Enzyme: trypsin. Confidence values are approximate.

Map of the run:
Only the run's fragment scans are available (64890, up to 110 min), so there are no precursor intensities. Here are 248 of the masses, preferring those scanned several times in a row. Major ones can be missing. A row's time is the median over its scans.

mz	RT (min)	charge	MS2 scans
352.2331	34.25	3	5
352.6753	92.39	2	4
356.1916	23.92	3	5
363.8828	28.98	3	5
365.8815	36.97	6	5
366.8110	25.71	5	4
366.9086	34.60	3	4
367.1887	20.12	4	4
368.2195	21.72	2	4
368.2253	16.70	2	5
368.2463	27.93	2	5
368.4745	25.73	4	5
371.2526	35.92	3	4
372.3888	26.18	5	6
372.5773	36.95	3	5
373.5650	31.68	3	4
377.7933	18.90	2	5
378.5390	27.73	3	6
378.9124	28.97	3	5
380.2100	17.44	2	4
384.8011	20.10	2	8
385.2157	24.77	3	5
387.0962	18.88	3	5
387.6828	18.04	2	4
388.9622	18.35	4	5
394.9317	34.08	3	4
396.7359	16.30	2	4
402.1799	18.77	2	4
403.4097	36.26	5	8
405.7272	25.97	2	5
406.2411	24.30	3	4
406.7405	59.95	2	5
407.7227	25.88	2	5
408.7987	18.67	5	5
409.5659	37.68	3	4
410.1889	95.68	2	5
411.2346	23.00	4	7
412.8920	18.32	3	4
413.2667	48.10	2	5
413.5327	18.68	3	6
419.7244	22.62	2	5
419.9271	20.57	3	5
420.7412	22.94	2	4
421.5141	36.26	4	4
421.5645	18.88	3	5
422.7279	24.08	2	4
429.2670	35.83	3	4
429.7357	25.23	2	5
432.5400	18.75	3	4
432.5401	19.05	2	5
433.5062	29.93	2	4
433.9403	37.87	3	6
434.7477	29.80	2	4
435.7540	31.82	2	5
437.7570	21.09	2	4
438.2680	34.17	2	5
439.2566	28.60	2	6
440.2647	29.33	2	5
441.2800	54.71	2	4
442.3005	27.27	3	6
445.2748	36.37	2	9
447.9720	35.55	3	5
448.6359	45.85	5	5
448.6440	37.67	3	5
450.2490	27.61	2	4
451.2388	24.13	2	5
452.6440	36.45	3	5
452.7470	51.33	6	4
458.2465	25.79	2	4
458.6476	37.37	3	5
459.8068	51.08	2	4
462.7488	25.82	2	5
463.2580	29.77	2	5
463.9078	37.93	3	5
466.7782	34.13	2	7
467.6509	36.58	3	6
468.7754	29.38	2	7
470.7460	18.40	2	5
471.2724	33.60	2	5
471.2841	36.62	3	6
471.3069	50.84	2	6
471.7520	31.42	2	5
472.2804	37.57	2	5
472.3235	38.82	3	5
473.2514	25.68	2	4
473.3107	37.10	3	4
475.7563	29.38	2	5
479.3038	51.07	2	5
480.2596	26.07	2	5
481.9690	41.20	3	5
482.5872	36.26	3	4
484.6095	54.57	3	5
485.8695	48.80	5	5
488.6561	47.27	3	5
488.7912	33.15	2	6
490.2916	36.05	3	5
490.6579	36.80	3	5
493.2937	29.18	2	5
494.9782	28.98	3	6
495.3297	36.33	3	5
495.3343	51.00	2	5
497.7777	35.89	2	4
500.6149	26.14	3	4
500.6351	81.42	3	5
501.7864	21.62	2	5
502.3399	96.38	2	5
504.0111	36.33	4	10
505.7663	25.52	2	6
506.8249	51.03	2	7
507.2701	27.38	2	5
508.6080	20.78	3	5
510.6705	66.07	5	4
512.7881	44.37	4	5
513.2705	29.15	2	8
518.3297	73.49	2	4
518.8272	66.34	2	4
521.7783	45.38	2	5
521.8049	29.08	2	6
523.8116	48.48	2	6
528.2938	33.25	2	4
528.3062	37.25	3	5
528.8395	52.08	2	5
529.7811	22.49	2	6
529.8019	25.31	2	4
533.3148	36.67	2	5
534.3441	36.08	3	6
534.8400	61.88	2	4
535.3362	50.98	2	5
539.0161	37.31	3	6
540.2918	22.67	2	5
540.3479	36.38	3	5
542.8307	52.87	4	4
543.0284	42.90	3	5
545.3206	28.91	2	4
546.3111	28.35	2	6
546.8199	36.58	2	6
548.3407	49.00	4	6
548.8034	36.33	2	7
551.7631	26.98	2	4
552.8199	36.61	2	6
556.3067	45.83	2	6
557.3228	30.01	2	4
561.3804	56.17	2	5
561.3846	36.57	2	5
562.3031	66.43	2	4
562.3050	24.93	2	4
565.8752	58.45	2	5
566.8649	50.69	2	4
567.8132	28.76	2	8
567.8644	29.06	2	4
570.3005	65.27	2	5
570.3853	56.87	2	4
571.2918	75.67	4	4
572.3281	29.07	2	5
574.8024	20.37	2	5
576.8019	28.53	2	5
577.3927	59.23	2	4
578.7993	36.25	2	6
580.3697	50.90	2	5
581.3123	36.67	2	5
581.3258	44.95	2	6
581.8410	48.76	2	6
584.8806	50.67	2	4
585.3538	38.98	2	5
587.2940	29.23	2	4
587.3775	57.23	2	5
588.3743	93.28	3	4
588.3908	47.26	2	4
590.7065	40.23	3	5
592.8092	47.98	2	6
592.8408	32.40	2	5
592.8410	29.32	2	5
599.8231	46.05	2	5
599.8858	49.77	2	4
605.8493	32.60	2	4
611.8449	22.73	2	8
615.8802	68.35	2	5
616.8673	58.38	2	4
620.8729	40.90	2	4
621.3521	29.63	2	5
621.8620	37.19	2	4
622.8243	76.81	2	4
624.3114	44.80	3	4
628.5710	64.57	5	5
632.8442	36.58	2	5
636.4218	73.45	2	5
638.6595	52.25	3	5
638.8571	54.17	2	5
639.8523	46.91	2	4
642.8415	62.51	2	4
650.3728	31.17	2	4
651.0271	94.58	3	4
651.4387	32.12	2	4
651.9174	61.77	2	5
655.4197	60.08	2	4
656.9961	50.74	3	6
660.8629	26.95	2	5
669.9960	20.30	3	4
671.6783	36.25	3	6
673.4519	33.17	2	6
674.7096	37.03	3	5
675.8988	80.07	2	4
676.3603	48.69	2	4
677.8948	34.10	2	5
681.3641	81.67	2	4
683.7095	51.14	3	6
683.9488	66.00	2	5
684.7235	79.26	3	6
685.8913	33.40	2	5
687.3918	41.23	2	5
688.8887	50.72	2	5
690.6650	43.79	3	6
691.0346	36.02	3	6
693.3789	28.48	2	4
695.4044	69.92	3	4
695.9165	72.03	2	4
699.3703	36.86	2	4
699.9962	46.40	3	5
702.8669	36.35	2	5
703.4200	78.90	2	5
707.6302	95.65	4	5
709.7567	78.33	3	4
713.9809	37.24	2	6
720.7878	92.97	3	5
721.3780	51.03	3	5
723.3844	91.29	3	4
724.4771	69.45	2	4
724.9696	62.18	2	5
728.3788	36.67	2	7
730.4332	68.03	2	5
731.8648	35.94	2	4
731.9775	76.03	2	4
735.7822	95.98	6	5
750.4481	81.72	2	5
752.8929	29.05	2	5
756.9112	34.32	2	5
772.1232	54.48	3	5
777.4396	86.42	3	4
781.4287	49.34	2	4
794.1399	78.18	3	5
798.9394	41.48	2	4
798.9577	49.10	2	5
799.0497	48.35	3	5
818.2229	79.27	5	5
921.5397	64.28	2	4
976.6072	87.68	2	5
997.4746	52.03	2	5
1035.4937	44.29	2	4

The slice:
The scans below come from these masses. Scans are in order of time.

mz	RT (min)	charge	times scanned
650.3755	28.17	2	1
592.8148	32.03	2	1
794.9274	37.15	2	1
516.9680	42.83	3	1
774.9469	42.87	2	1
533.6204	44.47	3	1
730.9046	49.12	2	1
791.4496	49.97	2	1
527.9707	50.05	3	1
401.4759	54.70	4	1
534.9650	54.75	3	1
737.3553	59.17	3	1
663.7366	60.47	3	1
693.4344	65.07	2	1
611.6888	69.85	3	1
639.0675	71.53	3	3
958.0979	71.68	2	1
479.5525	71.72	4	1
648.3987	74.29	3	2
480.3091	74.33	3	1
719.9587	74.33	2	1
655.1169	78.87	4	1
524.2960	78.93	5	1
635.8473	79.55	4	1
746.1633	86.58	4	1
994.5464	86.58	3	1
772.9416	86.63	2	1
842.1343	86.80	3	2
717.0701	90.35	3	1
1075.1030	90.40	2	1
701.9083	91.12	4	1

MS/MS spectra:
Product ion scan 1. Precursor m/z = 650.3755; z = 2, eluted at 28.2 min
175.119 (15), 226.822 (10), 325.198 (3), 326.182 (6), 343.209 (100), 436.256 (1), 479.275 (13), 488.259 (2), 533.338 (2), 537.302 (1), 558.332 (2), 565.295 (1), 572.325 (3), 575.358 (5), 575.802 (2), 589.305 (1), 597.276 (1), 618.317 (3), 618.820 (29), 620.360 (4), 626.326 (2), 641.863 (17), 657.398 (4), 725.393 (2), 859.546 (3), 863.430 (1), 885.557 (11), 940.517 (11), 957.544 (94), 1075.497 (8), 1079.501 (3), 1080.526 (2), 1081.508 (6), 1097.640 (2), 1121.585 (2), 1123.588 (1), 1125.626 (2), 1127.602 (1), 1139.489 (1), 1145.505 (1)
Top candidate: (tmtpro)-NRVPADPAR
Posterior probability: 0.99
What each peak is:
175.119 15 y1+
226.822 10 ?
325.198 3 y3-H2O+
326.182 6 y3-NH3+
343.209 100 y3+
436.256 1 ?
479.275 13 b6++
488.259 2 ?
533.338 2 ?
537.302 1 ?
558.332 2 b2-NH3+
565.295 1 ?
572.325 3 ?
575.358 5 b2+
575.802 2 ?
589.305 1 ?
597.276 1 ?
618.317 3 ?
618.820 29 ?
620.360 4 ?
626.326 2 y6+
641.863 17 parent-NH3++
657.398 4 b3-NH3+
725.393 2 y7+
859.546 3 ?
863.430 1 ?
885.557 11 ?
940.517 11 b6-NH3+
957.544 94 b6+
1075.497 8 ?
1079.501 3 ?
1080.526 2 ?
1081.508 6 ?
1097.640 2 a8+
1121.585 2 ?
1123.588 1 ?
1125.626 2 b8+
1127.602 1 ?
1139.489 1 ?
1145.505 1 ?

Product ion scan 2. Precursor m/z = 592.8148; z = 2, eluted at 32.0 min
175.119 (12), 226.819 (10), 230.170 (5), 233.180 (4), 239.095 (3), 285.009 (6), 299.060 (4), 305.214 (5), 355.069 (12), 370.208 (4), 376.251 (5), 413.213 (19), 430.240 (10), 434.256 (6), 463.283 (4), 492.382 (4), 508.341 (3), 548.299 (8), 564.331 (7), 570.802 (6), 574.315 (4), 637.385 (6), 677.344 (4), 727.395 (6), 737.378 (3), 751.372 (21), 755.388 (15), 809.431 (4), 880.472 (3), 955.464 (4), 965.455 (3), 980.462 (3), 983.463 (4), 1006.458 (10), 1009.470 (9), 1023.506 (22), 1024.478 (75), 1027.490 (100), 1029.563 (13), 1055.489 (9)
Top candidate: (tmtpro)-EGTYPGTR
Posterior probability: 0.90
What each peak is:
175.119 12 y1+
226.819 10 ?
230.170 5 ?
233.180 4 ?
239.095 3 ?
285.009 6 ?
299.060 4 ?
305.214 5 tag ion
355.069 12 ?
370.208 4 ?
376.251 5 ?
413.213 19 y4-NH3+
430.240 10 y4+
434.256 6 b1+
463.283 4 a2+
492.382 4 ?
508.341 3 ?
548.299 8 ?
564.331 7 a3+
570.802 6 ?
574.315 4 b3-H2O+
637.385 6 ?
677.344 4 ?
727.395 6 a4+
737.378 3 b4-H2O+
751.372 21 y7+
755.388 15 b4+
809.431 4 ?
880.472 3 ?
955.464 4 ?
965.455 3 ?
980.462 3 ?
983.463 4 ?
1006.458 10 ?
1009.470 9 ?
1023.506 22 ?
1024.478 75 ?
1027.490 100 ?
1029.563 13 ?
1055.489 9 ?

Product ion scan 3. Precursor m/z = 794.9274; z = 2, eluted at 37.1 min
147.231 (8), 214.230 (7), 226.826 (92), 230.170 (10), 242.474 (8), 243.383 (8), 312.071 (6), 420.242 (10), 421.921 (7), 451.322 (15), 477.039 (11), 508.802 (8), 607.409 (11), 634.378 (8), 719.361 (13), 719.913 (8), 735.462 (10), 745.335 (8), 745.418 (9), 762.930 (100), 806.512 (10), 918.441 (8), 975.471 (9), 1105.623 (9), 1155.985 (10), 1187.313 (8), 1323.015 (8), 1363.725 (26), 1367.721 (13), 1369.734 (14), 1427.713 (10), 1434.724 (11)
Top candidate: (tmtpro)-DSM(ox)EAQGVK(tmtpro)
Posterior probability: 0.90
What each peak is:
147.231 8 ?
214.230 7 ?
226.826 92 ?
230.170 10 ?
242.474 8 ?
243.383 8 ?
312.071 6 ?
420.242 10 b1+
421.921 7 ?
451.322 15 y1+
477.039 11 ?
508.802 8 ?
607.409 11 y3+
634.378 8 ?
719.361 13 ?
719.913 8 ?
735.462 10 y4+
745.335 8 ?
745.418 9 ?
762.930 100 parent-CH4SO++
806.512 10 y5+
918.441 8 ?
975.471 9 b7-CH4SO+
1105.623 9 y8-CH4SO+
1155.985 10 ?
1187.313 8 ?
1323.015 8 ?
1363.725 26 ?
1367.721 13 ?
1369.734 14 ?
1427.713 10 ?
1434.724 11 ?

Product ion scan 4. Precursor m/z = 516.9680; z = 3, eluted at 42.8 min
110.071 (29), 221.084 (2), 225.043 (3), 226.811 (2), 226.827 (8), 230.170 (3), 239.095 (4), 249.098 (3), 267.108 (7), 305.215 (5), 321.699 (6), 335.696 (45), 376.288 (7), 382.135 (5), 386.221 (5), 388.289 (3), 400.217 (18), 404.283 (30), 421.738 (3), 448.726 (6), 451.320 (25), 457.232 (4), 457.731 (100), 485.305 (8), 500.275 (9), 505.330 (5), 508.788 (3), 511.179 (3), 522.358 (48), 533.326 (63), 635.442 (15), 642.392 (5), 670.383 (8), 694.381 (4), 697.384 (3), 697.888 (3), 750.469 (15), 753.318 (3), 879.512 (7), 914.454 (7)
Top candidate: (tmtpro)-VEHEDIAK(tmtpro)
Posterior probability: 0.99
What each peak is:
110.071 29 imm H
221.084 2 ?
225.043 3 ?
226.811 2 ?
226.827 8 ?
230.170 3 ?
239.095 4 ?
249.098 3 int EH-H2O
267.108 7 int EH
305.215 5 tag ion
321.699 6 ?
335.696 45 b3++
376.288 7 a1+
382.135 5 int HED
386.221 5 ?
388.289 3 ?
400.217 18 b4++
404.283 30 b1+
421.738 3 ?
448.726 6 b5-H2O++
451.320 25 y1+
457.232 4 ?
457.731 100 b5++
485.305 8 ?
500.275 9 y6-NH3++
505.330 5 a2+
508.788 3 y6++
511.179 3 int EHED
522.358 48 y2+
533.326 63 b2+
635.442 15 y3+
642.392 5 a3+
670.383 8 b3+
694.381 4 ?
697.384 3 ?
697.888 3 ?
750.469 15 y4+
753.318 3 ?
879.512 7 y5+
914.454 7 b5+

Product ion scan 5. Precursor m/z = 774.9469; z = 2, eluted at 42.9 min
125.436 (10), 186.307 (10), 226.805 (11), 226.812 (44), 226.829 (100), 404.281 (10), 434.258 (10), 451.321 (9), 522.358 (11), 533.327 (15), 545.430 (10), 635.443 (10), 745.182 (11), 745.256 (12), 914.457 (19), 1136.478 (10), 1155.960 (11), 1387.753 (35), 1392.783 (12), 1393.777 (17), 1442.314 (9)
The same neutral mass as scan 4, in a different charge state and at about the same time. Shared peaks include scan 4's b1+, b2+, b5+, y1+, y2+ and y3+.
Top candidate: (tmtpro)-VEHEDIAK(tmtpro)
Posterior probability: 0.99
What each peak is:
125.436 10 ?
186.307 10 ?
226.805 11 ?
226.812 44 ?
226.829 100 ?
404.281 10 b1+
434.258 10 ?
451.321 9 y1+
522.358 11 y2+
533.327 15 b2+
545.430 10 ?
635.443 10 y3+
745.182 11 ?
745.256 12 ?
914.457 19 b5+
1136.478 10 ?
1155.960 11 ?
1387.753 35 ?
1392.783 12 ?
1393.777 17 ?
1442.314 9 ?

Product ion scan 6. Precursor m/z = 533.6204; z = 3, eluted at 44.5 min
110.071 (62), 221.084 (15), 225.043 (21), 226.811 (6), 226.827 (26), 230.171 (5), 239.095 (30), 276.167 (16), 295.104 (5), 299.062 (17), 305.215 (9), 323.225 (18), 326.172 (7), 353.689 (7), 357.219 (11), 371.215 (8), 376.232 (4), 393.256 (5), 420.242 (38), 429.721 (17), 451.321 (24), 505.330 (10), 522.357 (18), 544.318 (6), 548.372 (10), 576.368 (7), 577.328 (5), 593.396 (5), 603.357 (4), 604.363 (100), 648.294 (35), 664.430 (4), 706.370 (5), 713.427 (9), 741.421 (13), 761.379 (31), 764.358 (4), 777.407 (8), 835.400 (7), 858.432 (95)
Top candidate: (tmtpro)-DIAHPLNQ(deam)ETR
Posterior probability: 0.50
Not ruled out: (tmtpro)-DIAHPLN(deam)QETR (confidence 0.45)
Positional isomers that this scan does not fully resolve.
What each peak is (first sequence):
110.071 62 imm H
221.084 15 ?
225.043 21 ?
226.811 6 ?
226.827 26 ?
230.171 5 ?
239.095 30 ?
276.167 16 y2+
295.104 5 ?
299.062 17 ?
305.215 9 tag ion
323.225 18 ?
326.172 7 ?
353.689 7 ?
357.219 11 ?
371.215 8 b4++
376.232 4 ?
393.256 5 ?
420.242 38 b1+
429.721 17 y7++
451.321 24 ?
505.330 10 a2+
522.357 18 ?
544.318 6 ?
548.372 10 ?
576.368 7 a3+
577.328 5 ?
593.396 5 ?
603.357 4 ?
604.363 100 b3+
648.294 35 y5+
664.430 4 ?
706.370 5 ?
713.427 9 a4+
741.421 13 b4+
761.379 31 y6+
764.358 4 ?
777.407 8 ?
835.400 7 ?
858.432 95 y7+

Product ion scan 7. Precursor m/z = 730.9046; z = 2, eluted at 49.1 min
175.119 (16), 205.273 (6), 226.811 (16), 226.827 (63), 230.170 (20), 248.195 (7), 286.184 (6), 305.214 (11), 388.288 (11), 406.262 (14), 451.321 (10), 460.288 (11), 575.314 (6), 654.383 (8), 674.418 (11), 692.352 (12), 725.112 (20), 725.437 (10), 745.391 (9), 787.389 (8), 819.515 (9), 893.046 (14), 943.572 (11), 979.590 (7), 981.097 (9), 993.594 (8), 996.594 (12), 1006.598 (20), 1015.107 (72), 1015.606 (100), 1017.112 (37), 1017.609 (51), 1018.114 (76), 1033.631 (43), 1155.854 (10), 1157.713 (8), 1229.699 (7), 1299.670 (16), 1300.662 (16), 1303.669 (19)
Top candidate: (tmtpro)-QQLPDDATLR
Posterior probability: 0.90
What each peak is:
175.119 16 y1+
205.273 6 ?
226.811 16 ?
226.827 63 ?
230.170 20 ?
248.195 7 ?
286.184 6 ?
305.214 11 tag ion
388.288 11 ?
406.262 14 ?
451.321 10 ?
460.288 11 y4+
575.314 6 y5+
654.383 8 ?
674.418 11 b3+
692.352 12 ?
725.112 20 ?
725.437 10 ?
745.391 9 ?
787.389 8 y7+
819.515 9 ?
893.046 14 ?
943.572 11 ?
979.590 7 ?
981.097 9 ?
993.594 8 ?
996.594 12 ?
1006.598 20 ?
1015.107 72 ?
1015.606 100 ?
1017.112 37 ?
1017.609 51 ?
1018.114 76 ?
1033.631 43 ?
1155.854 10 ?
1157.713 8 ?
1229.699 7 ?
1299.670 16 ?
1300.662 16 ?
1303.669 19 ?

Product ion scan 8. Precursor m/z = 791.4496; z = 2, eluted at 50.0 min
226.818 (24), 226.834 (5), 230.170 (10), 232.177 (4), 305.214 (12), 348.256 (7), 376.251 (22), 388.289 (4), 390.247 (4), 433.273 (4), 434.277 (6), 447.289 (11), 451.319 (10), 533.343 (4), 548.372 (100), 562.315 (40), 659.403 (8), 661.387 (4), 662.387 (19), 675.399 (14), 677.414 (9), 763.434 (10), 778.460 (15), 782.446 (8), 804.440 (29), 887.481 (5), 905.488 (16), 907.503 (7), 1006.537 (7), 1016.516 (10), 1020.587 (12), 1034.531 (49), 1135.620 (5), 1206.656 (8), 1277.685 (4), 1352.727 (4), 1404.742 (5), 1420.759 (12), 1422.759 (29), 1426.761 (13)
Top candidate: (tmtpro)-AADLETEPK(tmtpro)
Posterior probability: 0.99
What each peak is:
226.818 24 ?
226.834 5 ?
230.170 10 ?
232.177 4 ?
305.214 12 tag ion
348.256 7 a1+
376.251 22 b1+
388.289 4 ?
390.247 4 ?
433.273 4 ?
434.277 6 ?
447.289 11 b2+
451.319 10 y1+
533.343 4 ?
548.372 100 y2+
562.315 40 b3+
659.403 8 y3-H2O+
661.387 4 ?
662.387 19 ?
675.399 14 b4+
677.414 9 y3+
763.434 10 ?
778.460 15 y4+
782.446 8 parent-H2O++
804.440 29 b5+
887.481 5 b6-H2O+
905.488 16 b6+
907.503 7 y5+
1006.537 7 a7+
1016.516 10 b7-H2O+
1020.587 12 y6+
1034.531 49 b7+
1135.620 5 y7+
1206.656 8 y8+
1277.685 4 ?
1352.727 4 ?
1404.742 5 ?
1420.759 12 ?
1422.759 29 ?
1426.761 13 ?

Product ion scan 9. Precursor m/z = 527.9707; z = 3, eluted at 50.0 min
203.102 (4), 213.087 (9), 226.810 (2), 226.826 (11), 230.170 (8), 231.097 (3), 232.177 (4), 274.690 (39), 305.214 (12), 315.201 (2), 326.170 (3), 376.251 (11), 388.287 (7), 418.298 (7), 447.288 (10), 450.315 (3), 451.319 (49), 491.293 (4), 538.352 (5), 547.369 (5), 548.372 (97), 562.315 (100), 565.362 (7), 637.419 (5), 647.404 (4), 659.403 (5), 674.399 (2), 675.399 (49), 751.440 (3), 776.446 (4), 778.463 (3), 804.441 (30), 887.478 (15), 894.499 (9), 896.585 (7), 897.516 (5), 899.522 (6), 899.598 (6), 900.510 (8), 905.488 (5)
The same neutral mass as scan 8, at another charge and at about the same time. The peaks in common include that scan's b2+, b3+, b4+, b5+, b6+, y1+, y2+ and y4+.
Top candidate: (tmtpro)-AADLETEPK(tmtpro)
Posterior probability: 0.99
What each peak is:
203.102 4 int ET-CO
213.087 9 int ET-H2O
226.810 2 ?
226.826 11 ?
230.170 8 ?
231.097 3 int ET
232.177 4 ?
274.690 39 y2++
305.214 12 tag ion
315.201 2 ?
326.170 3 ?
376.251 11 b1+
388.287 7 ?
418.298 7 ?
447.288 10 b2+
450.315 3 ?
451.319 49 y1+
491.293 4 ?
538.352 5 ?
547.369 5 ?
548.372 97 y2+
562.315 100 b3+
565.362 7 ?
637.419 5 ?
647.404 4 a4+
659.403 5 y3-H2O+
674.399 2 ?
675.399 49 b4+
751.440 3 ?
776.446 4 a5+
778.463 3 y4+
804.441 30 b5+
887.478 15 b6-H2O+
894.499 9 ?
896.585 7 ?
897.516 5 ?
899.522 6 ?
899.598 6 ?
900.510 8 ?
905.488 5 b6+

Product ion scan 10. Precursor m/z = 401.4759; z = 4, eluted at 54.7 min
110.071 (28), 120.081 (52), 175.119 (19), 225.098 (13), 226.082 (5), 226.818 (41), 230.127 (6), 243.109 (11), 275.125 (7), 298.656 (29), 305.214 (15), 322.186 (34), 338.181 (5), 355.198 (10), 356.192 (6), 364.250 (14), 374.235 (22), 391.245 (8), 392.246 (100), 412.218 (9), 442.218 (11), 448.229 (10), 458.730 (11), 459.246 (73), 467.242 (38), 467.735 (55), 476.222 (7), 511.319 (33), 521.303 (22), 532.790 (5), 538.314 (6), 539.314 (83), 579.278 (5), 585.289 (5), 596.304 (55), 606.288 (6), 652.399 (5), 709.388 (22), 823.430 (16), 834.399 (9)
Top candidate: (tmtpro)-SFIQNIHHFR
Posterior probability: 0.99
What each peak is:
110.071 28 imm H
120.081 52 imm F
175.119 19 y1+
225.098 13 ?
226.082 5 ?
226.818 41 ?
230.127 6 y3++
243.109 11 int QN
275.125 7 int HH
298.656 29 y4++
305.214 15 tag ion
322.186 34 y2+
338.181 5 ?
355.198 10 y5++
356.192 6 int IQN
364.250 14 a1+
374.235 22 ?
391.245 8 ?
392.246 100 b1+
412.218 9 y6++
442.218 11 y3-NH3+
448.229 10 ?
458.730 11 ?
459.246 73 y3+
467.242 38 ?
467.735 55 y7-NH3++
476.222 7 ?
511.319 33 a2+
521.303 22 b2-H2O+
532.790 5 y8++
538.314 6 ?
539.314 83 b2+
579.278 5 y4-NH3+
585.289 5 ?
596.304 55 y4+
606.288 6 ?
652.399 5 b3+
709.388 22 y5+
823.430 16 y6+
834.399 9 ?

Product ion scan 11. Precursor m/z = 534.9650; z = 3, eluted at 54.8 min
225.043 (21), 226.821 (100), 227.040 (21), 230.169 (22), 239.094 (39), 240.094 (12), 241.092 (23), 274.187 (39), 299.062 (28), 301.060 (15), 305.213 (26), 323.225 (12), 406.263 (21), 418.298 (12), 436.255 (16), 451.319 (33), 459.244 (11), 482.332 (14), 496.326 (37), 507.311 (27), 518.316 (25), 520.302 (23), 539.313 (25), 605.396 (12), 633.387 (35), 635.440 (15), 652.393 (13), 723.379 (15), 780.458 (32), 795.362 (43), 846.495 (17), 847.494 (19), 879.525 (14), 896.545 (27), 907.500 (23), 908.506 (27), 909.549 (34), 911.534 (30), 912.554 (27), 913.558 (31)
The same neutral mass as scan 10, in a different charge state and at about the same time. Shared peaks include scan 10's b2+, b3+ and y3+.
Top candidate: (tmtpro)-SFIQNIHHFR
Posterior probability: 0.90
What each peak is:
225.043 21 ?
226.821 100 ?
227.040 21 ?
230.169 22 ?
239.094 39 ?
240.094 12 ?
241.092 23 ?
274.187 39 ?
299.062 28 ?
301.060 15 ?
305.213 26 tag ion
323.225 12 ?
406.263 21 ?
418.298 12 ?
436.255 16 ?
451.319 33 ?
459.244 11 y3+
482.332 14 ?
496.326 37 ?
507.311 27 ?
518.316 25 ?
520.302 23 ?
539.313 25 b2+
605.396 12 ?
633.387 35 ?
635.440 15 ?
652.393 13 b3+
723.379 15 ?
780.458 32 b4+
795.362 43 ?
846.495 17 ?
847.494 19 ?
879.525 14 ?
896.545 27 ?
907.500 23 ?
908.506 27 ?
909.549 34 ?
911.534 30 ?
912.554 27 ?
913.558 31 ?

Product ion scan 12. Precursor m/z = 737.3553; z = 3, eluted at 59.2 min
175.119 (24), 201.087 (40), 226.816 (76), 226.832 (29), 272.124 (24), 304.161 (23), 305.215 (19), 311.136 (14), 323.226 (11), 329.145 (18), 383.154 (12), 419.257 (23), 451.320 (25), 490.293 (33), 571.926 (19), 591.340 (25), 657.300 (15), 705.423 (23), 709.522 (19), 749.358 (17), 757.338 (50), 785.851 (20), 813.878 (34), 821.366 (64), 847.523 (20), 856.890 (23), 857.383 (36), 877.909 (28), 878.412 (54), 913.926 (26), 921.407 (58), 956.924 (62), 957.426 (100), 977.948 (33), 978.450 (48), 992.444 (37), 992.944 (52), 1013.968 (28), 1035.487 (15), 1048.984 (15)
Top candidate: unidentified

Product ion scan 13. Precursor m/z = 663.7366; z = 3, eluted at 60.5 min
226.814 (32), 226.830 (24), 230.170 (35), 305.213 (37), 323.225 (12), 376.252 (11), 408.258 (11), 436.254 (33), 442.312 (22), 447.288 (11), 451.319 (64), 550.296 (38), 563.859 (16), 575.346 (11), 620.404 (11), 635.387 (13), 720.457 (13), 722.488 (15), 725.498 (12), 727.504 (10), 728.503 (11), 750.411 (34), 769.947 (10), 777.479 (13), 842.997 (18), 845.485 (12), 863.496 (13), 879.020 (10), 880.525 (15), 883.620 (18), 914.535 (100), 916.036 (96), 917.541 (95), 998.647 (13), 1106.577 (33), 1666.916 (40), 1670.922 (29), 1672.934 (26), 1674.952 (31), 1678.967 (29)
Top candidate: (tmtpro)-MNLSIQDK(tmtpro)K(tmtpro)
Posterior probability: 0.99
What each peak is:
226.814 32 ?
226.830 24 ?
230.170 35 ?
305.213 37 tag ion
323.225 12 ?
376.252 11 ?
408.258 11 a1+
436.254 33 b1+
442.312 22 y2++
447.288 11 ?
451.319 64 y1+
550.296 38 b2+
563.859 16 y4++
575.346 11 ?
620.404 11 y5++
635.387 13 a3+
720.457 13 y7++
722.488 15 ?
725.498 12 ?
727.504 10 ?
728.503 11 ?
750.411 34 b4+
769.947 10 b8++
777.479 13 y8++
842.997 18 ?
845.485 12 b5-H2O+
863.496 13 b5+
879.020 10 ?
880.525 15 ?
883.620 18 y2+
914.535 100 ?
916.036 96 ?
917.541 95 ?
998.647 13 y3+
1106.577 33 b7+
1666.916 40 ?
1670.922 29 ?
1672.934 26 ?
1674.952 31 ?
1678.967 29 ?

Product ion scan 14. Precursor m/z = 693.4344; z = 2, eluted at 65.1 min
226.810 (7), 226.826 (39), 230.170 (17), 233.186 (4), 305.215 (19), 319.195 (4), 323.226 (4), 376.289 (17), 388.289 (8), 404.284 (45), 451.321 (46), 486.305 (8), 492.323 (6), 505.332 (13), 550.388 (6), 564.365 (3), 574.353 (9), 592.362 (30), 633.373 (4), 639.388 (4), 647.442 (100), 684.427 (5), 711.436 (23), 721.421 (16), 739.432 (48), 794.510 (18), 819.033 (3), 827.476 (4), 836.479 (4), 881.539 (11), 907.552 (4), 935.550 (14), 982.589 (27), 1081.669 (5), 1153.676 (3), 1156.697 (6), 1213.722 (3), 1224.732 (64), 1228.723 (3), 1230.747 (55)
Top candidate: (tmtpro)-VTSFPVK(tmtpro)
Posterior probability: 0.99
What each peak is:
226.810 7 ?
226.826 39 ?
230.170 17 ?
233.186 4 ?
305.215 19 tag ion
319.195 4 ?
323.226 4 ?
376.289 17 a1+
388.289 8 ?
404.284 45 b1+
451.321 46 y1+
486.305 8 ?
492.323 6 ?
505.332 13 b2+
550.388 6 y2+
564.365 3 a3+
574.353 9 b3-H2O+
592.362 30 b3+
633.373 4 ?
639.388 4 ?
647.442 100 y3+
684.427 5 parent-H2O++
711.436 23 a4+
721.421 16 b4-H2O+
739.432 48 b4+
794.510 18 y4+
819.033 3 ?
827.476 4 ?
836.479 4 b5+
881.539 11 y5+
907.552 4 a6+
935.550 14 b6+
982.589 27 y6+
1081.669 5 ?
1153.676 3 ?
1156.697 6 ?
1213.722 3 ?
1224.732 64 ?
1228.723 3 ?
1230.747 55 ?

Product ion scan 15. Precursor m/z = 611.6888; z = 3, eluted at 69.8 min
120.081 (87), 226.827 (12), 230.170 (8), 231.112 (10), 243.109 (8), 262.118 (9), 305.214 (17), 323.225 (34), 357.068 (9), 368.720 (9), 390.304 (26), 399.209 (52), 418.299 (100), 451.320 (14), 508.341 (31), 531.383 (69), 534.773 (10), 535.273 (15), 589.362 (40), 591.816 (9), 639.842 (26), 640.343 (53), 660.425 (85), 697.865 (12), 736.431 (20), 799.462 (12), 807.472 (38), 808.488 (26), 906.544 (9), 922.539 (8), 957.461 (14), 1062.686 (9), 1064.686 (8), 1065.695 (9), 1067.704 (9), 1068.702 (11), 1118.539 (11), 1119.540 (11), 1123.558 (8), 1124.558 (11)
Top candidate: (tmtpro)-GLNFAVQYQGK(tmtpro)
Posterior probability: 0.95
What each peak is:
120.081 87 imm F
226.827 12 ?
230.170 8 ?
231.112 10 ?
243.109 8 ?
262.118 9 ?
305.214 17 tag ion
323.225 34 ?
357.068 9 ?
368.720 9 ?
390.304 26 ?
399.209 52 ?
418.299 100 ?
451.320 14 y1+
508.341 31 y2+
531.383 69 ?
534.773 10 ?
535.273 15 ?
589.362 40 b3+
591.816 9 ?
639.842 26 ?
640.343 53 ?
660.425 85 ?
697.865 12 ?
736.431 20 b4+
799.462 12 y4+
807.472 38 b5+
808.488 26 ?
906.544 9 b6+
922.539 8 ?
957.461 14 ?
1062.686 9 ?
1064.686 8 ?
1065.695 9 ?
1067.704 9 ?
1068.702 11 ?
1118.539 11 ?
1119.540 11 ?
1123.558 8 ?
1124.558 11 ?

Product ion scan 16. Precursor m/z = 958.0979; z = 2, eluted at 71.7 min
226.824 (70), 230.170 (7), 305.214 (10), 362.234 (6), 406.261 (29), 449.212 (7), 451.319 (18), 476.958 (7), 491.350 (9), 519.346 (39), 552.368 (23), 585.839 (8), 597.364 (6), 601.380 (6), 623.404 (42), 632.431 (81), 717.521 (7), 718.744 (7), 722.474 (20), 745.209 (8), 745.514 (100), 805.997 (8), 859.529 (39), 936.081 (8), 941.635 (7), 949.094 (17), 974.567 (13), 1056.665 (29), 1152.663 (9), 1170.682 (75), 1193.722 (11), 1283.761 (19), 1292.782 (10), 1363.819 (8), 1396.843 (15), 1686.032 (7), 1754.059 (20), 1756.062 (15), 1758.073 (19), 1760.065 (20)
Top candidate: (tmtpro)-TILLPVDHVATK(tmtpro)
Posterior probability: 0.99
What each peak is:
226.824 70 ?
230.170 7 ?
305.214 10 tag ion
362.234 6 ?
406.261 29 b1+
449.212 7 int PVDH
451.319 18 y1+
476.958 7 ?
491.350 9 a2+
519.346 39 b2+
552.368 23 y2+
585.839 8 y8++
597.364 6 b8++
601.380 6 ?
623.404 42 y3+
632.431 81 b3+
717.521 7 a4+
718.744 7 ?
722.474 20 y4+
745.209 8 ?
745.514 100 b4+
805.997 8 ?
859.529 39 y5+
936.081 8 ?
941.635 7 b6+
949.094 17 parent-H2O++
974.567 13 y6+
1056.665 29 b7+
1152.663 9 y8-H2O+
1170.682 75 y8+
1193.722 11 b8+
1283.761 19 y9+
1292.782 10 b9+
1363.819 8 b10+
1396.843 15 y10+
1686.032 7 ?
1754.059 20 ?
1756.062 15 ?
1758.073 19 ?
1760.065 20 ?

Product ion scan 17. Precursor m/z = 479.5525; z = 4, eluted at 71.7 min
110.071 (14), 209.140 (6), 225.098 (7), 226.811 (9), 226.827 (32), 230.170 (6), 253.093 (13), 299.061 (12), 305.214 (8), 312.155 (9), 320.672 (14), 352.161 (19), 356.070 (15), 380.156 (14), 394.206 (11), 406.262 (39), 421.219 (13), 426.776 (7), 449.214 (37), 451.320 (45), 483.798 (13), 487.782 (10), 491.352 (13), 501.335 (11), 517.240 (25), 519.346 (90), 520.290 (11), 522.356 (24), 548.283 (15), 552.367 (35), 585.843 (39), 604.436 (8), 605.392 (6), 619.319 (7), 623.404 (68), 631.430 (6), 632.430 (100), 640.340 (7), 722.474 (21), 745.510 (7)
Same neutral mass as scan 16, in a different charge state and at about the same time. Recurring here: scan 16's b2+, b3+, b4+, y1+, y2+, y3+, y4+ and y8++.
Top candidate: (tmtpro)-TILLPVDHVATK(tmtpro)
Posterior probability: 0.99
What each peak is:
110.071 14 imm H
209.140 6 ?
225.098 7 int DH-CO
226.811 9 ?
226.827 32 ?
230.170 6 ?
253.093 13 int DH
299.061 12 ?
305.214 8 tag ion
312.155 9 int PVD
320.672 14 ?
352.161 19 int VDH
356.070 15 ?
380.156 14 ?
394.206 11 ?
406.262 39 b1+
421.219 13 ?
426.776 7 ?
449.214 37 int PVDH
451.320 45 y1+
483.798 13 ?
487.782 10 y6++
491.352 13 a2+
501.335 11 b2-H2O+
517.240 25 ?
519.346 90 b2+
520.290 11 ?
522.356 24 ?
548.283 15 int PVDHV
552.367 35 y2+
585.843 39 y8++
604.436 8 a3+
605.392 6 y3-H2O+
619.319 7 int PVDHVA
623.404 68 y3+
631.430 6 ?
632.430 100 b3+
640.340 7 ?
722.474 21 y4+
745.510 7 b4+

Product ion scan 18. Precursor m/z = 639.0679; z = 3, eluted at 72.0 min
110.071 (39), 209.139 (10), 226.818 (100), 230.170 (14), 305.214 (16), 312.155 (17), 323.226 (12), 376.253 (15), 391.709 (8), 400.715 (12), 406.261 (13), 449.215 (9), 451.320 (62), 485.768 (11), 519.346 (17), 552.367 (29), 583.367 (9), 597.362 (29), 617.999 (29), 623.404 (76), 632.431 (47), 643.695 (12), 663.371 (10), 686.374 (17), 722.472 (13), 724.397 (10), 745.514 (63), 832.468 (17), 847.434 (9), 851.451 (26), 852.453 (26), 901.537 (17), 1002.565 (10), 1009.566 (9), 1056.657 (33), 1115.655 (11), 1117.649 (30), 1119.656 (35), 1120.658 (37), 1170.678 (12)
The same neutral mass as scan 16, in a different charge state and at about the same time. Shared peaks include scan 16's b4+, b7+, b8++, y1+, y2+, y3+, y4+ and y8+.
Top candidate: (tmtpro)-TILLPVDHVATK(tmtpro)
Posterior probability: 0.99
What each peak is:
110.071 39 imm H
209.139 10 ?
226.818 100 ?
230.170 14 ?
305.214 16 tag ion
312.155 17 int PVD
323.226 12 ?
376.253 15 ?
391.709 8 ?
400.715 12 ?
406.261 13 b1+
449.215 9 int PVDH
451.320 62 y1+
485.768 11 ?
519.346 17 b2+
552.367 29 y2+
583.367 9 ?
597.362 29 b8++
617.999 29 ?
623.404 76 y3+
632.431 47 b3+
643.695 12 ?
663.371 10 ?
686.374 17 ?
722.472 13 y4+
724.397 10 ?
745.514 63 b4+
832.468 17 ?
847.434 9 ?
851.451 26 ?
852.453 26 ?
901.537 17 ?
1002.565 10 ?
1009.566 9 ?
1056.657 33 b7+
1115.655 11 ?
1117.649 30 ?
1119.656 35 ?
1120.658 37 ?
1170.678 12 y8+

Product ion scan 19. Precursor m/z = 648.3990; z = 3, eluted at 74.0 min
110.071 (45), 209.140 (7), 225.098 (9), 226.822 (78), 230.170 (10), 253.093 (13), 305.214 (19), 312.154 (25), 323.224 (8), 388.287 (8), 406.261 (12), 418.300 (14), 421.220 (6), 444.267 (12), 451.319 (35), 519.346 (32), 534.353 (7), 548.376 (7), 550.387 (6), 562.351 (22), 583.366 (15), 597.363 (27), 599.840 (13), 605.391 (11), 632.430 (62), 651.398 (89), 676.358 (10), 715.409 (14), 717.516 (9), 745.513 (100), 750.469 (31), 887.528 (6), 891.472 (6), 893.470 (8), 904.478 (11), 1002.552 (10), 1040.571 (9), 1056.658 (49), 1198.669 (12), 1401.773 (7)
Against scan 18, this peptide measures about 27.99 Da heavier. The peaks in common include scan 18's b1+, b2+, b3+, b4+, b7+, b8++ and y1+. Moved by the same mass: that scan's y3+ to 651.398, y4+ to 750.469, y8+ to 1198.669.
Top candidate: (tmtpro)-TILLPVDHVAT(fo)K(tmtpro)
Posterior probability: 0.90
What each peak is:
110.071 45 imm H
209.140 7 ?
225.098 9 int DH-CO
226.822 78 ?
230.170 10 ?
253.093 13 int DH
305.214 19 tag ion
312.154 25 int PVD
323.224 8 ?
388.287 8 ?
406.261 12 b1+
418.300 14 ?
421.220 6 ?
444.267 12 y5++
451.319 35 y1+
519.346 32 b2+
534.353 7 ?
548.376 7 ?
550.387 6 ?
562.351 22 y2-H2O+
583.366 15 ?
597.363 27 b8++
599.840 13 y8++
605.391 11 ?
632.430 62 b3+
651.398 89 y3+
676.358 10 ?
715.409 14 ?
717.516 9 a4+
745.513 100 b4+
750.469 31 y4+
887.528 6 y5+
891.472 6 ?
893.470 8 ?
904.478 11 ?
1002.552 10 y6+
1040.571 9 ?
1056.658 49 b7+
1198.669 12 y8+
1401.773 7 ?

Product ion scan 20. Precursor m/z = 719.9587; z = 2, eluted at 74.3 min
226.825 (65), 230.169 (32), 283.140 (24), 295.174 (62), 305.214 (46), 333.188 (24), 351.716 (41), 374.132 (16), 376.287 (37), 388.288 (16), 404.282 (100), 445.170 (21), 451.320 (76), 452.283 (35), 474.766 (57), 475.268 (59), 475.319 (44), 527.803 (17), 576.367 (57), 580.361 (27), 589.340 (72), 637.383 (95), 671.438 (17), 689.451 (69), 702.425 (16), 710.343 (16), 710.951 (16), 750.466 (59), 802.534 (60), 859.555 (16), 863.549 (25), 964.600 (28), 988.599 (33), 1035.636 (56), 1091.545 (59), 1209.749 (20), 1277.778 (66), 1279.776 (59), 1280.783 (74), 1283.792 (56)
Top candidate: (tmtpro)-VATLLGEK(tmtpro)
Posterior probability: 0.99
What each peak is:
226.825 65 ?
230.169 32 ?
283.140 24 ?
295.174 62 ?
305.214 46 tag ion
333.188 24 ?
351.716 41 ?
374.132 16 ?
376.287 37 a1+
388.288 16 ?
404.282 100 b1+
445.170 21 ?
451.320 76 y1+
452.283 35 ?
474.766 57 ?
475.268 59 ?
475.319 44 b2+
527.803 17 ?
576.367 57 b3+
580.361 27 y2+
589.340 72 ?
637.383 95 y3+
671.438 17 b4-H2O+
689.451 69 b4+
702.425 16 ?
710.343 16 ?
710.951 16 parent-H2O++
750.466 59 y4+
802.534 60 b5+
859.555 16 b6+
863.549 25 y5+
964.600 28 y6+
988.599 33 b7+
1035.636 56 y7+
1091.545 59 ?
1209.749 20 ?
1277.778 66 ?
1279.776 59 ?
1280.783 74 ?
1283.792 56 ?
Probable second peptide in the scan: (tmtpro)-FHLYTVPGQVVYDASR (3+), giving y3+ 333.188, b2+ 589.340, b3+ 702.425, y6+ 710.343, y10+ 1091.545

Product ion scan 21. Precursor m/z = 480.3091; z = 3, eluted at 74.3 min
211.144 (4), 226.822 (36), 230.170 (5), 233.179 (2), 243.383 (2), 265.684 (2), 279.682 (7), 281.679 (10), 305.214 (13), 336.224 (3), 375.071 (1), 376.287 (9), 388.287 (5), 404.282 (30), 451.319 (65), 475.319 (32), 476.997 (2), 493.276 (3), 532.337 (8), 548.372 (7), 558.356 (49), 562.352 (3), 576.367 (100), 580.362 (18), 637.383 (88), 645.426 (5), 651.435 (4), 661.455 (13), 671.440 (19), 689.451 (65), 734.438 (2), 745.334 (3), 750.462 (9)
Same neutral mass as scan 20, in a different charge state and at about the same time. The peaks in common include scan 20's b1+, b2+, b3+, b4+, y1+, y2+, y3+ and y4+.
Top candidate: (tmtpro)-VATLLGEK(tmtpro)
Posterior probability: 0.99
What each peak is:
211.144 4 ?
226.822 36 ?
230.170 5 ?
233.179 2 ?
243.383 2 ?
265.684 2 ?
279.682 7 ?
281.679 10 y2-H2O++
305.214 13 tag ion
336.224 3 ?
375.071 1 ?
376.287 9 a1+
388.287 5 ?
404.282 30 b1+
451.319 65 y1+
475.319 32 b2+
476.997 2 ?
493.276 3 ?
532.337 8 ?
548.372 7 a3+
558.356 49 b3-H2O+
562.352 3 y2-H2O+
576.367 100 b3+
580.362 18 y2+
637.383 88 y3+
645.426 5 ?
651.435 4 ?
661.455 13 a4+
671.440 19 b4-H2O+
689.451 65 b4+
734.438 2 ?
745.334 3 ?
750.462 9 y4+

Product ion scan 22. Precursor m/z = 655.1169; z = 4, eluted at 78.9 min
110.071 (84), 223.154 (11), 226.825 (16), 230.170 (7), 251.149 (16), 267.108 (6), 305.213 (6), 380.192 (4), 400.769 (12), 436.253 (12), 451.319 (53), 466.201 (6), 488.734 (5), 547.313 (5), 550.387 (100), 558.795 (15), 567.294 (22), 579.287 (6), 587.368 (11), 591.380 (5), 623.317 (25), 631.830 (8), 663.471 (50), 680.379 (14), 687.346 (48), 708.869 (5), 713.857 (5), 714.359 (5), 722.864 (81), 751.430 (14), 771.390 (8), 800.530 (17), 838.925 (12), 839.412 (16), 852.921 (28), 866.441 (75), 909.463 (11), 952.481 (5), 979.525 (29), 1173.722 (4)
Top candidate: (tmtpro)-MMIADIHEQAPYLHIVK(tmtpro)
Posterior probability: 0.99
What each peak is:
110.071 84 imm H
223.154 11 int IH-CO
226.825 16 ?
230.170 7 ?
251.149 16 int IH
267.108 6 int HE
305.213 6 tag ion
380.192 4 int IHE
400.769 12 y4++
436.253 12 b1+
451.319 53 y1+
466.201 6 int HEQA
488.734 5 ?
547.313 5 ?
550.387 100 y2+
558.795 15 b7++
567.294 22 b2+
579.287 6 ?
587.368 11 y7++
591.380 5 ?
623.317 25 b8++
631.830 8 ?
663.471 50 y3+
680.379 14 b3+
687.346 48 b9++
708.869 5 ?
713.857 5 b10-H2O++
714.359 5 b10-H2O++ isotope
722.864 81 b10++
751.430 14 ?
771.390 8 b11++
800.530 17 y4+
838.925 12 ?
839.412 16 ?
852.921 28 b12++
866.441 75 b5+
909.463 11 b13++
952.481 5 ?
979.525 29 b6+
1173.722 4 y7+

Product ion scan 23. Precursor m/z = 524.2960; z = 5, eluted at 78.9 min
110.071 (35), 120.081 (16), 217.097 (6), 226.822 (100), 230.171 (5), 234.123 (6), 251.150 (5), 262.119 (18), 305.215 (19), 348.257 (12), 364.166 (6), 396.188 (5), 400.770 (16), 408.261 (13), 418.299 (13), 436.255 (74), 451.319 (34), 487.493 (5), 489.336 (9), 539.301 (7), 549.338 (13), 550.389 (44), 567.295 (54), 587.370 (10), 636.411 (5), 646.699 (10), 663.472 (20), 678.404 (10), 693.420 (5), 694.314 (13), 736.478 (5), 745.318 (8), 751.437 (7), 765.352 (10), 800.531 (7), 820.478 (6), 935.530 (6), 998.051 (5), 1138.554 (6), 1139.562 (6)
Same neutral mass as scan 22, at another charge and at about the same time. Shared peaks include scan 22's b1+, b2+, y1+, y2+, y3+, y4+, y4++ and y7++.
Top candidate: (tmtpro)-MMIADIHEQAPYLHIVK(tmtpro)
Posterior probability: 0.99
What each peak is:
110.071 35 imm H
120.081 16 ?
217.097 6 ?
226.822 100 ?
230.171 5 ?
234.123 6 ?
251.150 5 int IH
262.119 18 ?
305.215 19 tag ion
348.257 12 ?
364.166 6 ?
396.188 5 ?
400.770 16 y4++
408.261 13 a1+
418.299 13 ?
436.255 74 b1+
451.319 34 y1+
487.493 5 ?
489.336 9 ?
539.301 7 a2+
549.338 13 ?
550.389 44 y2+
567.295 54 b2+
587.370 10 y7++
636.411 5 ?
646.699 10 y14+++
663.472 20 y3+
678.404 10 y9-NH3++
693.420 5 ?
694.314 13 ?
736.478 5 ?
745.318 8 ?
751.437 7 y10++
765.352 10 ?
800.531 7 y4+
820.478 6 ?
935.530 6 ?
998.051 5 ?
1138.554 6 ?
1139.562 6 ?

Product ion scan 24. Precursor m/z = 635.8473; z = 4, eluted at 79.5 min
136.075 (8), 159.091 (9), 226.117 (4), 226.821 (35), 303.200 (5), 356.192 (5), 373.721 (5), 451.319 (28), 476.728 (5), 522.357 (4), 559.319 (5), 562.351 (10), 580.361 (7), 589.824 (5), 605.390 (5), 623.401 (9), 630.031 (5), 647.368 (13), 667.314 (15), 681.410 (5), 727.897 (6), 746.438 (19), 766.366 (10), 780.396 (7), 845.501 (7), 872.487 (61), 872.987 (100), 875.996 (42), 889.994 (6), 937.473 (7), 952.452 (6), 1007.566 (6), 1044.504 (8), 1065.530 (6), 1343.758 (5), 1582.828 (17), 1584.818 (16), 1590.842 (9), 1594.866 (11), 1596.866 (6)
Top candidate: (tmtpro)-QM(ox)ADWLIQNIPQTTEK(tmtpro)
Posterior probability: 0.90
What each peak is:
136.075 8 ?
159.091 9 imm W
226.117 4 ?
226.821 35 ?
303.200 5 ?
356.192 5 ?
373.721 5 ?
451.319 28 y1+
476.728 5 ?
522.357 4 ?
559.319 5 ?
562.351 10 y2-H2O+
580.361 7 y2+
589.824 5 ?
605.390 5 ?
623.401 9 ?
630.031 5 ?
647.368 13 ?
667.314 15 ?
681.410 5 y3+
727.897 6 ?
746.438 19 ?
766.366 10 b4+
780.396 7 ?
845.501 7 ?
872.487 61 ?
872.987 100 ?
875.996 42 ?
889.994 6 ?
937.473 7 ?
952.452 6 b5+
1007.566 6 y6+
1044.504 8 ?
1065.530 6 b6+
1343.758 5 ?
1582.828 17 ?
1584.818 16 ?
1590.842 9 ?
1594.866 11 ?
1596.866 6 ?

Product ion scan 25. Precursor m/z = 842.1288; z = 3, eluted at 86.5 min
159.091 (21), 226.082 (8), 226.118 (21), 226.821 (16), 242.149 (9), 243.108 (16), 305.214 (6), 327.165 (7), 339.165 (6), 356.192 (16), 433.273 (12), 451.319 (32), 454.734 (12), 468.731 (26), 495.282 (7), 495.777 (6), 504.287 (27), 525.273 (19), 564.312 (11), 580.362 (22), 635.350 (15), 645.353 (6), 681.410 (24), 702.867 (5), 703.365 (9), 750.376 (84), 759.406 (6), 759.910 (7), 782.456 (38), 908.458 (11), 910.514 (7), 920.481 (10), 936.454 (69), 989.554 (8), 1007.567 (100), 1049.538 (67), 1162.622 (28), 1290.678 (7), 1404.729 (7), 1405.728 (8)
Against scan 24, this peptide measures about 16.00 Da lighter. Recurring here: that scan's y1+, y2+, y3+ and y6+. Shifted by that mass: that scan's b4+ to 750.376, b5+ to 936.454, b6+ to 1049.538.
Top candidate: (tmtpro)-QMADWLIQNIPQTTEK(tmtpro)
Posterior probability: 0.99
What each peak is:
159.091 21 imm W
226.082 8 ?
226.118 21 int PQ
226.821 16 ?
242.149 9 int IQ
243.108 16 int QN
305.214 6 tag ion
327.165 7 int PQT
339.165 6 ?
356.192 16 int IQN
433.273 12 b1+
451.319 32 y1+
454.734 12 ?
468.731 26 ?
495.282 7 y6-H2O++
495.777 6 y6-NH3++
504.287 27 y6++
525.273 19 ?
564.312 11 b2+
580.362 22 y2+
635.350 15 b3+
645.353 6 ?
681.410 24 y3+
702.867 5 ?
703.365 9 ?
750.376 84 b4+
759.406 6 ?
759.910 7 ?
782.456 38 y4+
908.458 11 a5+
910.514 7 y5+
920.481 10 ?
936.454 69 b5+
989.554 8 y6-H2O+
1007.567 100 y6+
1049.538 67 b6+
1162.622 28 b7+
1290.678 7 b8+
1404.729 7 b9+
1405.728 8 b9+ isotope

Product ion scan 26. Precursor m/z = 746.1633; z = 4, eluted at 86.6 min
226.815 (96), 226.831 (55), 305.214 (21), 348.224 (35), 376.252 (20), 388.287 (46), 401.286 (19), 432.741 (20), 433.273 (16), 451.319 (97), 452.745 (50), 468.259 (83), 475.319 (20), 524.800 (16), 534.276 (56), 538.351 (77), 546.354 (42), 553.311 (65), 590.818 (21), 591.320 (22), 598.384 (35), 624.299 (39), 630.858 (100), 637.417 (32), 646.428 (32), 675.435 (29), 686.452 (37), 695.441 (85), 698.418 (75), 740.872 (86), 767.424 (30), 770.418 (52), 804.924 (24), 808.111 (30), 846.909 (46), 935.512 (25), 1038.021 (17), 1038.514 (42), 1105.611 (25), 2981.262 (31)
Top candidate: (tmtpro)-AVSTSNALGLMQMIPPTAQEVSK(tmtpro)
Posterior probability: 0.90
What each peak is:
226.815 96 ?
226.831 55 ?
305.214 21 tag ion
348.224 35 ?
376.252 20 b1+
388.287 46 ?
401.286 19 ?
432.741 20 ?
433.273 16 ?
451.319 97 y1+
452.745 50 ?
468.259 83 ?
475.319 20 b2+
524.800 16 y7-H2O++
534.276 56 ?
538.351 77 y2+
546.354 42 ?
553.311 65 ?
590.818 21 ?
591.320 22 ?
598.384 35 ?
624.299 39 int PPTAQE
630.858 100 y9++
637.417 32 y3+
646.428 32 ?
675.435 29 ?
686.452 37 ?
695.441 85 ?
698.418 75 ?
740.872 86 ?
767.424 30 ?
770.418 52 ?
804.924 24 ?
808.111 30 ?
846.909 46 ?
935.512 25 b7+
1038.021 17 ?
1038.514 42 ?
1105.611 25 b9+
2981.262 31 ?

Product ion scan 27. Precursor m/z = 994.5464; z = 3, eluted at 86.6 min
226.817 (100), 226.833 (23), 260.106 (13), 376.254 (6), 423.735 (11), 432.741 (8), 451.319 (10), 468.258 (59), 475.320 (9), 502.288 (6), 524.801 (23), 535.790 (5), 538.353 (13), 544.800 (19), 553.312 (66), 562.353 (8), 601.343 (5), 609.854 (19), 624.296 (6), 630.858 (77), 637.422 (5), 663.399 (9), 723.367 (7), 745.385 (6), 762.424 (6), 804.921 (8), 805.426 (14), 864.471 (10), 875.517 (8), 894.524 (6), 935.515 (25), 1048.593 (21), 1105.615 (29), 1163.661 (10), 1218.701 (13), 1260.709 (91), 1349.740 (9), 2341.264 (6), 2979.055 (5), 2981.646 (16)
Same neutral mass as scan 26, at another charge and at about the same time. The peaks in common include scan 26's b1+, b2+, b7+, b9+, y1+, y2+, y3+ and y9++.
Top candidate: (tmtpro)-AVSTSNALGLMQMIPPTAQEVSK(tmtpro)
Posterior probability: 0.99
What each peak is:
226.817 100 ?
226.833 23 ?
260.106 13 int MQ
376.254 6 b1+
423.735 11 ?
432.741 8 ?
451.319 10 y1+
468.258 59 ?
475.320 9 b2+
502.288 6 ?
524.801 23 y7-H2O++
535.790 5 ?
538.353 13 y2+
544.800 19 ?
553.312 66 ?
562.353 8 b3+
601.343 5 ?
609.854 19 ?
624.296 6 int PPTAQE
630.858 77 y9++
637.422 5 y3+
663.399 9 b4+
723.367 7 ?
745.385 6 ?
762.424 6 ?
804.921 8 ?
805.426 14 ?
864.471 10 b6+
875.517 8 ?
894.524 6 y5+
935.515 25 b7+
1048.593 21 b8+
1105.615 29 b9+
1163.661 10 y8+
1218.701 13 b10+
1260.709 91 y9+
1349.740 9 b11+
2341.264 6 ?
2979.055 5 ?
2981.646 16 parent+

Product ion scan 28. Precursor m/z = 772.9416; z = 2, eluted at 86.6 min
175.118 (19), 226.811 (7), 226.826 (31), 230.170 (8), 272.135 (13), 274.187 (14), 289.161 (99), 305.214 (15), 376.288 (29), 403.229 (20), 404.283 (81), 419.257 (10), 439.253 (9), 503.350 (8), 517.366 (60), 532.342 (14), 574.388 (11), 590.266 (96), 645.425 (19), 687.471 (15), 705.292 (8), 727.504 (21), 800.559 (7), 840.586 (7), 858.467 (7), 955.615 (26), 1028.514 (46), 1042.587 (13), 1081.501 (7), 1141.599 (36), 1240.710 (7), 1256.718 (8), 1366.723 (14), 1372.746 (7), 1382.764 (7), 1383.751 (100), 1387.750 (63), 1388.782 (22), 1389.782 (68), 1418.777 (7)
Top candidate: (tmtpro)-VLPIIDWDNR
Posterior probability: 0.99
What each peak is:
175.118 19 y1+
226.811 7 ?
226.826 31 ?
230.170 8 ?
272.135 13 y2-NH3+
274.187 14 ?
289.161 99 y2+
305.214 15 tag ion
376.288 29 a1+
403.229 20 ?
404.283 81 b1+
419.257 10 ?
439.253 9 int PIID
503.350 8 ?
517.366 60 b2+
532.342 14 ?
574.388 11 ?
590.266 96 y4+
645.425 19 ?
687.471 15 ?
705.292 8 y5+
727.504 21 b4+
800.559 7 ?
840.586 7 b5+
858.467 7 ?
955.615 26 b6+
1028.514 46 y8+
1042.587 13 ?
1081.501 7 ?
1141.599 36 y9+
1240.710 7 ?
1256.718 8 b8+
1366.723 14 ?
1372.746 7 ?
1382.764 7 ?
1383.751 100 ?
1387.750 63 ?
1388.782 22 ?
1389.782 68 ?
1418.777 7 ?
Probable second peptide in the scan: (tmtpro)-VVAILLNDEVR (2+), giving y2+ 274.187, y3+ 403.229, b2+ 503.350, b3+ 574.388, b4+ 687.471, b5+ 800.559, y7+ 858.467, y9+ 1042.587

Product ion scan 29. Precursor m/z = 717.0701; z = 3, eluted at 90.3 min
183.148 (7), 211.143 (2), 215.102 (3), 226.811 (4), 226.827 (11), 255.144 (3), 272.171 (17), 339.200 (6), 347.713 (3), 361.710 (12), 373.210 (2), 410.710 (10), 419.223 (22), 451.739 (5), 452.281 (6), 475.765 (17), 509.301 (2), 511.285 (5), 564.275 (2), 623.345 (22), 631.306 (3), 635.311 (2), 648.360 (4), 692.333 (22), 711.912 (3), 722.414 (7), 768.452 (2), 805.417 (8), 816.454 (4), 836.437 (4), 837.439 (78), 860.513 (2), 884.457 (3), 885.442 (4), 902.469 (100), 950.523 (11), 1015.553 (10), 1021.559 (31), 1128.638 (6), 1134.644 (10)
Top candidate: (tmtpro)-FGNVDLALIPIGAYEPR
Posterior probability: 0.99
What each peak is:
183.148 7 int IP-CO
211.143 2 int IP
215.102 3 int VD
226.811 4 ?
226.827 11 ?
255.144 3 y2-NH3+
272.171 17 y2+
339.200 6 int PIGA
347.713 3 ?
361.710 12 ?
373.210 2 ?
410.710 10 ?
419.223 22 ?
451.739 5 y8++
452.281 6 b1+
475.765 17 ?
509.301 2 b2+
511.285 5 ?
564.275 2 y4+
623.345 22 b3+
631.306 3 int PIGAYE
635.311 2 y5+
648.360 4 ?
692.333 22 y6+
711.912 3 ?
722.414 7 b4+
768.452 2 ?
805.417 8 y7+
816.454 4 ?
836.437 4 ?
837.439 78 b5+
860.513 2 ?
884.457 3 y8-H2O+
885.442 4 y8-NH3+
902.469 100 y8+
950.523 11 b6+
1015.553 10 y9+
1021.559 31 b7+
1128.638 6 y10+
1134.644 10 b8+

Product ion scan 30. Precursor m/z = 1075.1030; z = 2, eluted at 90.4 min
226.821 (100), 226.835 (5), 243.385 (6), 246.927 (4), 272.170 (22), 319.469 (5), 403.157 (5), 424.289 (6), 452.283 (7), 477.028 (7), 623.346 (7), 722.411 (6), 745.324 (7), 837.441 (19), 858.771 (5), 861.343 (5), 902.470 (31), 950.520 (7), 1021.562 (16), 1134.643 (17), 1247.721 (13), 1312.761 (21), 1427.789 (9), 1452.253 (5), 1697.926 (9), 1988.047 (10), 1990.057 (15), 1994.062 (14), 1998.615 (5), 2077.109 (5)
Same neutral mass as scan 29, at another charge and at about the same time. Shared peaks include scan 29's b3+, b4+, b5+, b6+, b7+, b8+, y2+ and y8+.
Top candidate: (tmtpro)-FGNVDLALIPIGAYEPR
Posterior probability: 0.99
What each peak is:
226.821 100 ?
226.835 5 ?
243.385 6 ?
246.927 4 ?
272.170 22 y2+
319.469 5 ?
403.157 5 ?
424.289 6 a1+
452.283 7 b1+
477.028 7 ?
623.346 7 b3+
722.411 6 b4+
745.324 7 ?
837.441 19 b5+
858.771 5 ?
861.343 5 ?
902.470 31 y8+
950.520 7 b6+
1021.562 16 b7+
1134.643 17 b8+
1247.721 13 b9+
1312.761 21 y12+
1427.789 9 y13+
1452.253 5 ?
1697.926 9 y16+
1988.047 10 ?
1990.057 15 ?
1994.062 14 ?
1998.615 5 ?
2077.109 5 ?

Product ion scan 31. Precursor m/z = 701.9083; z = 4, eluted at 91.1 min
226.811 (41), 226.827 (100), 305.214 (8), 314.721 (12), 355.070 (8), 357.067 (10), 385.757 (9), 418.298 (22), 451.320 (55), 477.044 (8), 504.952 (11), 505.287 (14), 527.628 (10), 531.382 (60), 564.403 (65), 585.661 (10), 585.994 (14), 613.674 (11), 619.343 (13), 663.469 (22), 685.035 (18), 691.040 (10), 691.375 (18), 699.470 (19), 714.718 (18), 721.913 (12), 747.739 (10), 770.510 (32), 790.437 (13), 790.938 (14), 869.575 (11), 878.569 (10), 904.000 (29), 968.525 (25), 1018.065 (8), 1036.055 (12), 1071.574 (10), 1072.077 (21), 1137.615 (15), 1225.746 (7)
Top candidate: (tmtpro)-LIPAAVEGGLHQIETASGAVLK(tmtpro) + a sodium ion in place of a proton (+21.982 Da) (site open)
Posterior probability: 0.90
What each peak is:
226.811 41 ?
226.827 100 ?
305.214 8 tag ion
314.721 12 ?
355.070 8 ?
357.067 10 ?
385.757 9 ?
418.298 22 b1+
451.320 55 y1+
477.044 8 ?
504.952 11 ?
505.287 14 ?
527.628 10 ?
531.382 60 b2+
564.403 65 y2+
585.661 10 ?
585.994 14 ?
613.674 11 ?
619.343 13 ?
663.469 22 y3+
685.035 18 ?
691.040 10 ?
691.375 18 ?
699.470 19 b4+
714.718 18 ?
721.913 12 y11++
747.739 10 ?
770.510 32 b5+
790.437 13 y12++
790.938 14 y12++ isotope
869.575 11 b6+
878.569 10 y6+
904.000 29 y15++
968.525 25 y16++
1018.065 8 y17++
1036.055 12 b18++
1071.574 10 b19++
1072.077 21 b19++ isotope
1137.615 15 y20++
1225.746 7 b10+

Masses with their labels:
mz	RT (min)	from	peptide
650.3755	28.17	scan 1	(tmtpro)-NRVPADPAR
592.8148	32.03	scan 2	(tmtpro)-EGTYPGTR
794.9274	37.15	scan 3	(tmtpro)-DSM(ox)EAQGVK(tmtpro)
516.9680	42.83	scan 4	(tmtpro)-VEHEDIAK(tmtpro)
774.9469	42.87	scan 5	(tmtpro)-VEHEDIAK(tmtpro)
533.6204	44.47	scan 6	(tmtpro)-DIAHPLNQ(deam)ETR (site uncertain)
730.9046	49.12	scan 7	(tmtpro)-QQLPDDATLR
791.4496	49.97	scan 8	(tmtpro)-AADLETEPK(tmtpro)
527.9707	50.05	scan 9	(tmtpro)-AADLETEPK(tmtpro)
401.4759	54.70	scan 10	(tmtpro)-SFIQNIHHFR
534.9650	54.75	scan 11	(tmtpro)-SFIQNIHHFR
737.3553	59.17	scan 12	unknown
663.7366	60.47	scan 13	(tmtpro)-MNLSIQDK(tmtpro)K(tmtpro)
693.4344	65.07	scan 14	(tmtpro)-VTSFPVK(tmtpro)
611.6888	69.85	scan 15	(tmtpro)-GLNFAVQYQGK(tmtpro)
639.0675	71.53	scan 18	(tmtpro)-TILLPVDHVATK(tmtpro)
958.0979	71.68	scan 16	(tmtpro)-TILLPVDHVATK(tmtpro)
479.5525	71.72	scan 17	(tmtpro)-TILLPVDHVATK(tmtpro)
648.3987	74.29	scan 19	(tmtpro)-TILLPVDHVAT(fo)K(tmtpro)
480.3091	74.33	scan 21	(tmtpro)-VATLLGEK(tmtpro)
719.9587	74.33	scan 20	(tmtpro)-VATLLGEK(tmtpro)
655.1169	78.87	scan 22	(tmtpro)-MMIADIHEQAPYLHIVK(tmtpro)
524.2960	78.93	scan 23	(tmtpro)-MMIADIHEQAPYLHIVK(tmtpro)
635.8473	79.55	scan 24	(tmtpro)-QM(ox)ADWLIQNIPQTTEK(tmtpro)
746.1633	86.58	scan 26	(tmtpro)-AVSTSNALGLMQMIPPTAQEVSK(tmtpro)
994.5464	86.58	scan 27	(tmtpro)-AVSTSNALGLMQMIPPTAQEVSK(tmtpro)
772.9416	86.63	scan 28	(tmtpro)-VLPIIDWDNR
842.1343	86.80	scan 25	(tmtpro)-QMADWLIQNIPQTTEK(tmtpro)
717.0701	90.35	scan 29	(tmtpro)-FGNVDLALIPIGAYEPR
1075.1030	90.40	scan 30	(tmtpro)-FGNVDLALIPIGAYEPR
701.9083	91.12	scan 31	(tmtpro)-LIPAAVEGGLHQIETASGAVLK(tmtpro), carrying a sodium ion in place of a proton (+21.982 Da) at an undetermined site